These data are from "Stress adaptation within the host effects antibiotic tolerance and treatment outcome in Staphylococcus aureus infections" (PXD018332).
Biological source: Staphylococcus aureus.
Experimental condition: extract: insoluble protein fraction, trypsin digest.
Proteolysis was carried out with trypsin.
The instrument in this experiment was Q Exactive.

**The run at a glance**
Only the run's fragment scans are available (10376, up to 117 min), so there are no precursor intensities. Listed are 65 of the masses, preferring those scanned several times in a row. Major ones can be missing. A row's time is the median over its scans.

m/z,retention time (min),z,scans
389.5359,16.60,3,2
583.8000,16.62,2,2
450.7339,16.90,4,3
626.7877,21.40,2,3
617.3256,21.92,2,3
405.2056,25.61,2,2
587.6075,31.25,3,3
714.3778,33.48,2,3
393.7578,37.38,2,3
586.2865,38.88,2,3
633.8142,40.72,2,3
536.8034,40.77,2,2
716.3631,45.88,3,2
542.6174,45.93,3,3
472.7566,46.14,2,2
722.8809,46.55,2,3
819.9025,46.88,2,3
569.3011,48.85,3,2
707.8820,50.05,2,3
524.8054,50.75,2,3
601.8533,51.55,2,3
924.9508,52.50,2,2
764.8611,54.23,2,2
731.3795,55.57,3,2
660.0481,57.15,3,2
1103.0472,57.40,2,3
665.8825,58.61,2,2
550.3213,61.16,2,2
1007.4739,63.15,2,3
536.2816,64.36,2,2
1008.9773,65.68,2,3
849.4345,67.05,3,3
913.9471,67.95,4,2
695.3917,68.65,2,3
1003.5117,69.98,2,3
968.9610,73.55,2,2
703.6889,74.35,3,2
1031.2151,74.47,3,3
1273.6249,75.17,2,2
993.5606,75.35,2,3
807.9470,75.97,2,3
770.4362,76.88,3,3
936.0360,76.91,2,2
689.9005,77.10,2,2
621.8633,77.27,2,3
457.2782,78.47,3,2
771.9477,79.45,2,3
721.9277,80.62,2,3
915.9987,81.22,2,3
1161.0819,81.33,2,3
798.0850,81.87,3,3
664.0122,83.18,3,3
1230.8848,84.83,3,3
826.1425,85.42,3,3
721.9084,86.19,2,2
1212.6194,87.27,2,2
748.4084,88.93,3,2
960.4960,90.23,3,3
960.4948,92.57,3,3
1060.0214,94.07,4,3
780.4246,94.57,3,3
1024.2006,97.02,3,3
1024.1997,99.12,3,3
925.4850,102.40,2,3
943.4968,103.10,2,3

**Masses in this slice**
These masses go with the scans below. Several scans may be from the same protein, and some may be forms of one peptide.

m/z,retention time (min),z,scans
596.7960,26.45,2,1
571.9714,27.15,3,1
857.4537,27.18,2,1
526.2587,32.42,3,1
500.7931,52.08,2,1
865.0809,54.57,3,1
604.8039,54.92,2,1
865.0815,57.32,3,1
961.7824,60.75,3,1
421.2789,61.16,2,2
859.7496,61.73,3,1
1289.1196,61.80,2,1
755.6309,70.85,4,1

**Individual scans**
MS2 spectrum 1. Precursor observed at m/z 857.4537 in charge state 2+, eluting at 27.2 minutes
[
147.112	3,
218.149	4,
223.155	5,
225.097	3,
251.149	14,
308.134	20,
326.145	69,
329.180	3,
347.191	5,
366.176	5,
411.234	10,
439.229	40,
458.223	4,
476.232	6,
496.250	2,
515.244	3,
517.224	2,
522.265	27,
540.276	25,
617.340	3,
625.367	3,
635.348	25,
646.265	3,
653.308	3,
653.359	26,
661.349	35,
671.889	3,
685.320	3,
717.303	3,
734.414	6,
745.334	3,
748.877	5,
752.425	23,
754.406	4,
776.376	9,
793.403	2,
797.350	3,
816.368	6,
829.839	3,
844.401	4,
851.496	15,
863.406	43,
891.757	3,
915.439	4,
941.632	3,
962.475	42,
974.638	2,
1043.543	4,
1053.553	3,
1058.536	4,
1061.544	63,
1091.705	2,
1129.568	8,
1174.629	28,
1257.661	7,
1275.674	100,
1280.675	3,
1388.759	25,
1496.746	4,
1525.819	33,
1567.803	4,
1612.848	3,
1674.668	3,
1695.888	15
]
Shortlist:
* TSHITIVVSDGKEEAK - 99%
Protein: Large ribosomal subunit protein uL22 (rplV, Q99S26)
Ions assigned:
ion	m/z
y1	147.112
y2	218.149
int HI-CO	223.155
int SH	225.097
int HI	251.149
b3-H2O	308.134
b3	326.145
y3-H2O	329.180
y3	347.191
a4	411.234
b4	439.229
y4-H2O	458.223
y4	476.232
b5-H2O	522.265
b5	540.276
a6	625.367
b6-H2O	635.348
b6	653.359
y6	661.349
b7-H2O	734.414
b14++	748.877
b7	752.425
y14-H2O++	754.406
y7	776.376
b8	851.496
y8	863.406
y9	962.475
b10	1053.553
y10	1061.544
y11	1174.629
y12-H2O	1257.661
y12	1275.674
y13	1388.759
b14	1496.746
y14	1525.819
b15	1567.803
y15	1612.848

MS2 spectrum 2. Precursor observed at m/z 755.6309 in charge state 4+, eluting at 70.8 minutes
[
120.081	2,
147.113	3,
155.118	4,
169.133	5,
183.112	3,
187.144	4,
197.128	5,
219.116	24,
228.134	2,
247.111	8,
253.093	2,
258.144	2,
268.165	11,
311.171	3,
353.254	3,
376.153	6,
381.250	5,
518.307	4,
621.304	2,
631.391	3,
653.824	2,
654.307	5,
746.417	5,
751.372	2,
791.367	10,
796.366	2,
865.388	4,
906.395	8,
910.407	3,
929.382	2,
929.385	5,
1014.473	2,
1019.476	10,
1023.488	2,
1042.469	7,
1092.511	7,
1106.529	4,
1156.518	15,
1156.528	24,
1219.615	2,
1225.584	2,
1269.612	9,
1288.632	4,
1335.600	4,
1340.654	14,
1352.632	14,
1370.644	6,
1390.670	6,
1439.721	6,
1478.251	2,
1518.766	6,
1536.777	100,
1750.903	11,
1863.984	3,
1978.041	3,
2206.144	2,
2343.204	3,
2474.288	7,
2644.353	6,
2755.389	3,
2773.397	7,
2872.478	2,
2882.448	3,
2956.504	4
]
Shortlist:
* M(+15.99)VEGLMHDLNITIPVAIHLDHGSSFEK - 99%
Protein: Fructose-bisphosphate aldolase (fba, P67477)
Ions assigned:
ion	m/z
F immonium	120.081
y1	147.113
int PV-CO	169.133
b2-CH4SO	183.112
int PV	197.128
a2	219.116
int LN	228.134
b2	247.111
int HD	253.093
y2-H2O	258.144
int PVA	268.165
b3	376.153
int IPVA	381.250
int PVAIH	518.307
int PVAIHL	631.391
y6	654.307
precursor-NH3++++	751.372
y7	791.367
b8-CH4SO	865.388
y8	906.395
b8	929.385
a9	1014.473
y9	1019.476
b9	1042.469
b10-CH4SO	1092.511
b10	1156.518
y10	1156.528
y12	1340.654
b12-H2O	1352.632
b12	1370.644
y13	1439.721
y14-H2O	1518.766
y14	1536.777
b16	1750.903
b17	1863.984
y18	1978.041
y20	2206.144
y21	2343.204
y24	2644.353
y25-H2O	2755.389
y25	2773.397
y26	2872.478

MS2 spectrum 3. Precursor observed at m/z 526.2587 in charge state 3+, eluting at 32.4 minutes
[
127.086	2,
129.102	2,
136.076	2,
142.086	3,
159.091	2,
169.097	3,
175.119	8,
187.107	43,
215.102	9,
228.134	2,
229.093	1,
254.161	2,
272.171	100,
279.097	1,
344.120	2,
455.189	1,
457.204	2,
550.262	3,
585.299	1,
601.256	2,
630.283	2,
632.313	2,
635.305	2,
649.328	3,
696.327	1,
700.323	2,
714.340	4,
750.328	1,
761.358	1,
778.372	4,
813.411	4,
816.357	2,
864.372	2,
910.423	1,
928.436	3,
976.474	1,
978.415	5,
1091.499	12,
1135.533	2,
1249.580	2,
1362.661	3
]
Shortlist:
* DVLNNDKEVYDPR - 99%
Protein: Fructose-bisphosphate aldolase (fba, P67477)
Ions assigned:
ion	m/z
Y immonium	136.076
y1	175.119
a2	187.107
b2	215.102
int LN	228.134
int NN	229.093
y2-H2O	254.161
y2	272.171
int YD	279.097
int NND	344.120
int LNND	457.204
y4	550.262
y5	649.328
y6	778.372
b8-H2O	910.423
b8	928.436
y9	1135.533
y10	1249.580
y11	1362.661

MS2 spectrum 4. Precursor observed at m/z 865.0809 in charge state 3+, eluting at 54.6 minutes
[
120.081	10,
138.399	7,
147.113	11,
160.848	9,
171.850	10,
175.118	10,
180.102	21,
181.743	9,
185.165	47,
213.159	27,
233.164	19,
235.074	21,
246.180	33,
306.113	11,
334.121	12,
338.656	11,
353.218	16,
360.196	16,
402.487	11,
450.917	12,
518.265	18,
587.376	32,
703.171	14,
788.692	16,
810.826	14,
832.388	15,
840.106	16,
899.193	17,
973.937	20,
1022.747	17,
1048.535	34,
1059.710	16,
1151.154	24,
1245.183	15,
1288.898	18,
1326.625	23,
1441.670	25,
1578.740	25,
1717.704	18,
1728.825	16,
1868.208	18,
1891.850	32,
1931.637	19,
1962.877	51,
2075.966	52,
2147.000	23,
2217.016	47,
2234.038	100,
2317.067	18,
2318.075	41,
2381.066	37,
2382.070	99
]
Shortlist:
* VLM(+15.99)SALANAEHNYDMNTDELVVK - 99%
Protein: Large ribosomal subunit protein uL22 (rplV, Q99S26)
Ions assigned:
ion	m/z
y1	147.113
a2	185.165
b2	213.159
int M(+15.99)S	235.074
y2	246.180
int M(+15.99)SA	306.113
b3	360.196
b5	518.265
y5	587.376
y9	1048.535
y11	1326.625
b17	1891.850
y17	1962.877
y18	2075.966
y19	2147.000
y20-NH3	2217.016
y20	2234.038
y21-CH4SO	2317.067
y21-CH4SO M+1	2318.075
y21	2381.066
y21 M+1	2382.070

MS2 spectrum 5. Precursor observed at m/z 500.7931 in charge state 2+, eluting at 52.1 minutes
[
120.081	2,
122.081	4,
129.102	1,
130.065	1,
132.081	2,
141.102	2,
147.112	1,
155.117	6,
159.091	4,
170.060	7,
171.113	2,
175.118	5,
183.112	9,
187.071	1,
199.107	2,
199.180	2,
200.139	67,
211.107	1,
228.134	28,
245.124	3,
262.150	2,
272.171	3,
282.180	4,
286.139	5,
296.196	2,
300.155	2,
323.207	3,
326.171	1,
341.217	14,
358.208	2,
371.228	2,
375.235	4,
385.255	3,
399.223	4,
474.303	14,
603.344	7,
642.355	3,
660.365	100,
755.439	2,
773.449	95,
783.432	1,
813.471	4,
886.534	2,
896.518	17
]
Shortlist:
* NLIGEVISR - 99%
Protein: Nucleoside diphosphate kinase (ndk, P68870)
Ions assigned:
ion	m/z
int IG	171.113
y1	175.118
int GE	187.071
a2	200.139
b2-NH3	211.107
b2	228.134
y2-NH3	245.124
y2	262.150
int GEV	286.139
int IGE	300.155
b3-H2O	323.207
b3	341.217
y3-NH3	358.208
y3	375.235
int IGEV	399.223
y4	474.303
y5	603.344
y6-H2O	642.355
y6	660.365
y7-H2O	755.439
y7	773.449
y8	886.534

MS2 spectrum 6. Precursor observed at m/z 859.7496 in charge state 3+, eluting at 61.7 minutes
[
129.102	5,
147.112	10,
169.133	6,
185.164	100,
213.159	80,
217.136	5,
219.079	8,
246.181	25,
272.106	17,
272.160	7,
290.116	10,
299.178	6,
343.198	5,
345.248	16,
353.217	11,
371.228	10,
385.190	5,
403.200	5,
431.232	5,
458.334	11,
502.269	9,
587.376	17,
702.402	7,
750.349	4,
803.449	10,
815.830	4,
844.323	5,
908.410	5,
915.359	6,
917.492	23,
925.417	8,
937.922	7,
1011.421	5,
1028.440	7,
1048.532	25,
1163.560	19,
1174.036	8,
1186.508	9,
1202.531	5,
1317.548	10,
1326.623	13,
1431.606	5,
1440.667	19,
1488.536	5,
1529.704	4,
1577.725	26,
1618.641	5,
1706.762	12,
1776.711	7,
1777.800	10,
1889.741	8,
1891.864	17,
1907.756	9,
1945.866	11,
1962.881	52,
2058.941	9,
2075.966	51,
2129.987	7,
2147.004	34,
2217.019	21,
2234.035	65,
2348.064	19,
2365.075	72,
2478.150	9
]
Compared with scan 4, the neutral mass is about 15.99 Da lighter. The peaks in common include scan 4's y2, y5, y9, y11, y17, y18, y19 and y20. Moved by the same mass: scan 4's b5 to 502.269, y21 to 2365.075.
Shortlist:
* VLMSALANAEHNYDMNTDELVVK - 99%
Protein: Large ribosomal subunit protein uL22 (rplV, Q99S26)
Ions assigned:
ion	m/z
y1-H2O	129.102
y1	147.112
a2	185.164
b2	213.159
int MS	219.079
y2	246.181
int MSA-H2O	272.106
int SAL	272.160
int MSA	290.116
int SALA	343.198
y3	345.248
int LMSA	403.200
b4	431.232
y4	458.334
b5	502.269
y5	587.376
y6	702.402
y7	803.449
y8	917.492
y9	1048.532
y10	1163.560
y21-H2O++	1174.036
y11	1326.623
y12	1440.667
b14	1529.704
y13	1577.725
y14	1706.762
y15	1777.800
y17-NH3	1945.866
y17	1962.881
y18-NH3	2058.941
y18	2075.966
y19-NH3	2129.987
y19	2147.004
y20-NH3	2217.019
y20	2234.035
y21-NH3	2348.064
y21	2365.075
y22	2478.150

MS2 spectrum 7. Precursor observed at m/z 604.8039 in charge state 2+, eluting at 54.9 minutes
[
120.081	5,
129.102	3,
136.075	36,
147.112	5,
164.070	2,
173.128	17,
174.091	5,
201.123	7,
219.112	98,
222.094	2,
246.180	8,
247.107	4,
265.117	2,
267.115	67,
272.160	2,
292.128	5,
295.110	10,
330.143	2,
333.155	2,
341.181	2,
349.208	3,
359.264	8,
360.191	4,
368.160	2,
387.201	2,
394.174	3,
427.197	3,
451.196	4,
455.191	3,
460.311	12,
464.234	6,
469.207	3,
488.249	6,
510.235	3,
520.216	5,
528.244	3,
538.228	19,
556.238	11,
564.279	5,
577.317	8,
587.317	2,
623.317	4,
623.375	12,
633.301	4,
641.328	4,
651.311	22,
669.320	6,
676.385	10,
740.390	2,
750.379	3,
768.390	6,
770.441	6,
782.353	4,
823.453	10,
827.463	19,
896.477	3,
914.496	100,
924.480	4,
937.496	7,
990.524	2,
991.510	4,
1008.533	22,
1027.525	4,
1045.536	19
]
Shortlist:
* YMSGFYTIVK - 99%
Protein: Fructose-bisphosphate aldolase (fba, P67477)
Ions assigned:
ion	m/z
F immonium	120.081
y1-H2O	129.102
Y immonium	136.075
y1	147.112
y2	246.180
int YT-H2O	247.107
int YT	265.117
a2	267.115
int SGF	292.128
b2	295.110
y3	359.264
int GFY	368.160
int SGFY	455.191
y4	460.311
int GFYT	469.207
y5	623.375
y6	770.441
y7	827.463
y8-H2O	896.477
y8	914.496
y9-H2O	1027.525
y9	1045.536
Probably co-isolated: SIANFVIDTTK, 2+, precursor 604.83. Ions: b2 201.123, b3 272.160, y3 349.208, y4 464.234, y5 577.317, y6 676.385, y7 823.453, y8 937.496, y9 1008.533

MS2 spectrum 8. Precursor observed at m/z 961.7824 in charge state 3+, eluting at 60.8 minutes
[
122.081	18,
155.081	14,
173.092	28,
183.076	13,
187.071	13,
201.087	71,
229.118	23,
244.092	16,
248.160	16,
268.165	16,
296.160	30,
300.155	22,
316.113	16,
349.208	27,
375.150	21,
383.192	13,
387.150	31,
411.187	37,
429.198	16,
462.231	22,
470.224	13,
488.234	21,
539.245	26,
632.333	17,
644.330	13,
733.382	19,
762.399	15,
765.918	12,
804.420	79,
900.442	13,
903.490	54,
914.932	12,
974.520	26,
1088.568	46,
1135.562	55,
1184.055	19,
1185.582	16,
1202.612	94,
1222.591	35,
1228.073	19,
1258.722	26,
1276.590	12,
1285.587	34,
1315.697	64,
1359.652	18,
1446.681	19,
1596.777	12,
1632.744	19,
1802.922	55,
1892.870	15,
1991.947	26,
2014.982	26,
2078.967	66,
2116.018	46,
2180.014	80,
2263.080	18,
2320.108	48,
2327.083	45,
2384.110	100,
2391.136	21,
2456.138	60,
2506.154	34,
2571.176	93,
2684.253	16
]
Shortlist:
* EAIDAGFTSVM(+15.99)IDASHSPFEENVATTK - 99%
Protein: Fructose-bisphosphate aldolase (fba, P67477)
Ions assigned:
ion	m/z
a2	173.092
b2-H2O	183.076
int DA	187.071
b2	201.087
int ID	229.118
int EN	244.092
y2	248.160
b3-H2O	296.160
int AID	300.155
y3	349.208
b4-H2O	411.187
b4	429.198
b6-H2O	539.245
y7	762.399
y10	1135.562
y11	1222.591
y23++	1228.073
y24-H2O++	1276.590
y24++	1285.587
y12	1359.652
y13	1446.681
y15	1632.744
y17	1892.870
y18	1991.947
y19	2078.967
y20-CH4SO	2116.018
y20	2180.014
y21-CH4SO	2263.080
y22-CH4SO	2320.108
y21	2327.083
y22	2384.110
y23-CH4SO	2391.136
y24-CH4SO	2506.154

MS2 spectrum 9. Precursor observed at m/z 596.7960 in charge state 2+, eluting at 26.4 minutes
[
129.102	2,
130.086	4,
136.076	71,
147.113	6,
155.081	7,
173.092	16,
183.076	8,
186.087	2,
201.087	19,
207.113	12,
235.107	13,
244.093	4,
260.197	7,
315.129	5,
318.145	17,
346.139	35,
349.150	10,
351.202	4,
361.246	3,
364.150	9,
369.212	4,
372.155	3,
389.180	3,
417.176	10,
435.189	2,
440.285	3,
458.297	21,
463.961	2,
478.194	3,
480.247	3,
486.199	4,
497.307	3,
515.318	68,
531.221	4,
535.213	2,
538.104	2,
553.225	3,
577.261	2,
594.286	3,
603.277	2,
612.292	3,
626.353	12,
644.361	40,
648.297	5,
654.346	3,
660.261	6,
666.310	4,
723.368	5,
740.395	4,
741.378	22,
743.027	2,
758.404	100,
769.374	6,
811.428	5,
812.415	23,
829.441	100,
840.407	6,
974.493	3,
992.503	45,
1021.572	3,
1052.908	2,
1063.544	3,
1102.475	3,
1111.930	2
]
Shortlist:
* EAYANEGPTLK - 99%
Protein: Large ribosomal subunit protein uL22 (rplV, Q99S26)
Ions assigned:
ion	m/z
y1-H2O	129.102
y1-NH3	130.086
Y immonium	136.076
y1	147.113
int GP	155.081
a2	173.092
b2-H2O	183.076
int AN	186.087
b2	201.087
int AY-CO	207.113
int AY	235.107
int NE	244.093
y2	260.197
int ANE	315.129
b3-H2O	346.139
int YAN	349.150
y3	361.246
b3	364.150
int GPTL	369.212
b4-H2O	417.176
b4	435.189
y4-H2O	440.285
y4	458.297
int YANE	478.194
y5-H2O	497.307
y5	515.318
b5-H2O	531.221
y6-H2O	626.353
y6	644.361
b6-H2O	660.261
y7-H2O	740.395
y7-NH3	741.378
y7	758.404
y8-H2O	811.428
y8-NH3	812.415
y8	829.441
y9-H2O	974.493
y9	992.503
y10	1063.544

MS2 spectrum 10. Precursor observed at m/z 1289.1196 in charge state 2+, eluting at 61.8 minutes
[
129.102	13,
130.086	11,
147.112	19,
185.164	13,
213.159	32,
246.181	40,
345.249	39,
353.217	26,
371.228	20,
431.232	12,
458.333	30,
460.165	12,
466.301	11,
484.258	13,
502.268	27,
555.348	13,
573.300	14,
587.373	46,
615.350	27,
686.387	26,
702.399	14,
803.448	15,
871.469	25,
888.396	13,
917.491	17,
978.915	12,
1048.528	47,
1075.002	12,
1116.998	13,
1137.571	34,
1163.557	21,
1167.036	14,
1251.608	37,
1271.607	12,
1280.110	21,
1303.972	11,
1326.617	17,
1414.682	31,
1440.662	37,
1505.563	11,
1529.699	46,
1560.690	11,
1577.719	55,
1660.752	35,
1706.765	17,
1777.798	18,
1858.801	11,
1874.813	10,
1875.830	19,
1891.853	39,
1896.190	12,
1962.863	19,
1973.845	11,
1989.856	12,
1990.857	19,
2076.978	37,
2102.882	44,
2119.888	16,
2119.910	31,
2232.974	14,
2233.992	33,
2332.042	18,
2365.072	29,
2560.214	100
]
Same neutral mass as scan 6, in a different charge state and at about the same time. The peaks in common include that scan's y10, y11, y12, y13, y14, y15, y17 and y21.
Shortlist:
* VLMSALANAEHNYDMNTDELVVK - 99%
Protein: Large ribosomal subunit protein uL22 (rplV, Q99S26)
Ions assigned:
ion	m/z
y1-H2O	129.102
y1-NH3	130.086
y1	147.112
a2	185.164
b2	213.159
y2	246.181
y3	345.249
b4	431.232
y4	458.333
int NTDE	460.165
b5-H2O	484.258
b5	502.268
y5	587.373
b6	615.350
b7	686.387
y6	702.399
y7	803.448
b9	871.469
y8	917.491
y9	1048.528
b20++	1116.998
b11	1137.571
y10	1163.557
b12	1251.608
precursor-H2O++	1280.110
y11	1326.617
b13	1414.682
y12	1440.662
b14	1529.699
y13-NH3	1560.690
y13	1577.719
b15	1660.752
y14	1706.765
y15	1777.798
b17-NH3	1858.801
y16-NH3	1874.813
b17	1875.830
y16	1891.853
y17	1962.863
b18-NH3	1973.845
b18	1990.857
b19-NH3	2102.882
b19	2119.910
b20	2232.974
b20 M+1	2233.992
b21	2332.042
y21	2365.072

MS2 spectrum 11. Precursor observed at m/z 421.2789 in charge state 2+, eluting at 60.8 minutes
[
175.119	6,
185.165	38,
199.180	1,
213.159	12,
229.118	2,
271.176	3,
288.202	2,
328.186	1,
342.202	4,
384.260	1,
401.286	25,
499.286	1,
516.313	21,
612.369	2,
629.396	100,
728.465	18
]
Shortlist:
* LVLDLIR - 99%
Protein: Large ribosomal subunit protein uL22 (rplV, Q99S26)
Ions assigned:
ion	m/z
y1	175.119
a2	185.165
b2	213.159
int LD	229.118
y2-NH3	271.176
y2	288.202
int VLD	328.186
int LDL	342.202
y3-NH3	384.260
y3	401.286
y4-NH3	499.286
y4	516.313
y5-NH3	612.369
y5	629.396
y6	728.465

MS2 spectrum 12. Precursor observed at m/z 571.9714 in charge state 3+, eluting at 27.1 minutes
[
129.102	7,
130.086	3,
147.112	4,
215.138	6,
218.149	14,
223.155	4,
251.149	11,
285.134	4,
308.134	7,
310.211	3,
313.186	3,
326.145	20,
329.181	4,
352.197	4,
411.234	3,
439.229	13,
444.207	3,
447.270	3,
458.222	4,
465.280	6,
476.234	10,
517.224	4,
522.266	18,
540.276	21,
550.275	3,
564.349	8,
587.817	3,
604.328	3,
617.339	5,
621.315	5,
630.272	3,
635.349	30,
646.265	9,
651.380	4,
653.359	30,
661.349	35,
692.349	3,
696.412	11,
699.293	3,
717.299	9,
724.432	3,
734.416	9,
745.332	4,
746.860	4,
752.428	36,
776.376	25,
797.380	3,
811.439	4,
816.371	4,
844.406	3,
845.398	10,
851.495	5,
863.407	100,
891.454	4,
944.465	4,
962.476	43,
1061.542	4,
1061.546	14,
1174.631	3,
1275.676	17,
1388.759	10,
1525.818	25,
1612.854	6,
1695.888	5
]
The same neutral mass as scan 1, in a different charge state and at about the same time. Shared peaks include that scan's y8, y9, y10, y11, y12, y13, y14 and y15.
Shortlist:
* TSHITIVVSDGKEEAK - 99%
Protein: Large ribosomal subunit protein uL22 (rplV, Q99S26)
Ions assigned:
ion	m/z
y1-H2O	129.102
y1-NH3	130.086
y1	147.112
int IT	215.138
y2	218.149
int HI-CO	223.155
int HI	251.149
b3-H2O	308.134
b3	326.145
y3-H2O	329.181
int HIT	352.197
a4	411.234
b4	439.229
int GKEE	444.207
y4-H2O	458.222
int HITI	465.280
y4	476.234
b5-H2O	522.266
b5	540.276
y11++	587.817
y5	604.328
b6-H2O	635.349
b6	653.359
y6	661.349
a7	724.432
b7-H2O	734.416
b7	752.428
y7	776.376
y8-H2O	845.398
b8	851.495
y8	863.407
y9-H2O	944.465
y9	962.476
y10	1061.546
y11	1174.631
y12	1275.676
y13	1388.759
y14	1525.818
y15	1612.854

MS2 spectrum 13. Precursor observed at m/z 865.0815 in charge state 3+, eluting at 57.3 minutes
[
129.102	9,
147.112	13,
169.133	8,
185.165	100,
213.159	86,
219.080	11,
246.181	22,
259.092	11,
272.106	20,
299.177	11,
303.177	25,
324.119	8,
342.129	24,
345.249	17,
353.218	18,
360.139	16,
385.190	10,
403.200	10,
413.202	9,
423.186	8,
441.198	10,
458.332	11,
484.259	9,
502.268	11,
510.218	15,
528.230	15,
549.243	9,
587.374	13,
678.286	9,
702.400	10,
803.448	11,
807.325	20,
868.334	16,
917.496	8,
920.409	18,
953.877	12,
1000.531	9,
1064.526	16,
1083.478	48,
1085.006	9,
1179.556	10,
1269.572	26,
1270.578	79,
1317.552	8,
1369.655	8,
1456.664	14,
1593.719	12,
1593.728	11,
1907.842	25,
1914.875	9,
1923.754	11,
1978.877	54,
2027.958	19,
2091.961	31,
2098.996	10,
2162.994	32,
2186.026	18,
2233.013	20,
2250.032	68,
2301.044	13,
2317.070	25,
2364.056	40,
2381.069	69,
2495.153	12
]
The same precursor as scan 4, but 3 min later. A modification may sit on another residue here, which would move the fragments between the two sites. Shared peaks include scan 4's b2, y1, y2, y5 and y21.
Shortlist:
* VLMSALANAEHNYDM(+15.99)NTDELVVK - 99%
Protein: Large ribosomal subunit protein uL22 (rplV, Q99S26)
Ions assigned:
ion	m/z
y1-H2O	129.102
y1	147.112
a2	185.165
b2	213.159
int MS	219.080
y2	246.181
y3	345.249
int LMSA	403.200
y4	458.332
b5-H2O	484.259
b5	502.268
y5	587.374
y6	702.400
y7	803.448
y8	917.496
y9-CH4SO	1000.531
y9	1064.526
y10	1179.556
y12	1456.664
y13	1593.719
y16	1907.842
y17-CH4SO	1914.875
y17	1978.877
y18-CH4SO	2027.958
y18	2091.961
y19-CH4SO	2098.996
y19	2162.994
y20-CH4SO	2186.026
y20-NH3	2233.013
y20	2250.032
y21-CH4SO	2317.070
y21-NH3	2364.056
y21	2381.069
Probably co-isolated: EETVSVYLEEMDQR, 2+, precursor 864.39. Ions: b2 259.092, y2 303.177, b3 360.139, y4 549.243, y5 678.286, y6 807.325, y7 920.409, y8 1083.478, y10 1269.572

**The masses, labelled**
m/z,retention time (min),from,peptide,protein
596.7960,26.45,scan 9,EAYANEGPTLK,rplV
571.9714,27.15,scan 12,TSHITIVVSDGKEEAK,rplV
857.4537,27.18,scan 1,TSHITIVVSDGKEEAK,rplV
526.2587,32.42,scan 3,DVLNNDKEVYDPR,fba
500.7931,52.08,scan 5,NLIGEVISR,ndk
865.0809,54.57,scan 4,VLM(+15.99)SALANAEHNYDMNTDELVVK,rplV
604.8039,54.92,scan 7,YMSGFYTIVK,fba
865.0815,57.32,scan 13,VLMSALANAEHNYDM(+15.99)NTDELVVK,rplV
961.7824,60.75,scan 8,EAIDAGFTSVM(+15.99)IDASHSPFEENVATTK,fba
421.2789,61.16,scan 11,LVLDLIR,rplV
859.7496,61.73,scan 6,VLMSALANAEHNYDMNTDELVVK,rplV
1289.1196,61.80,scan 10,VLMSALANAEHNYDMNTDELVVK,rplV
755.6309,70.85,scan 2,M(+15.99)VEGLMHDLNITIPVAIHLDHGSSFEK,fba

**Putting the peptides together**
- Scans 1, 4, 6, 9, 10, 11, 12 and 13: 4 peptides of Large ribosomal subunit protein uL22 (rplV, Q99S26). These scans cover residues 19-25, 50-83 and 100-115 of its 117 residues.
- Scans 2, 3, 7 and 8: 4 peptides of Fructose-bisphosphate aldolase (fba, P67477). These scans cover residues 56-92, 95-121 and 246-258 of its 286 residues.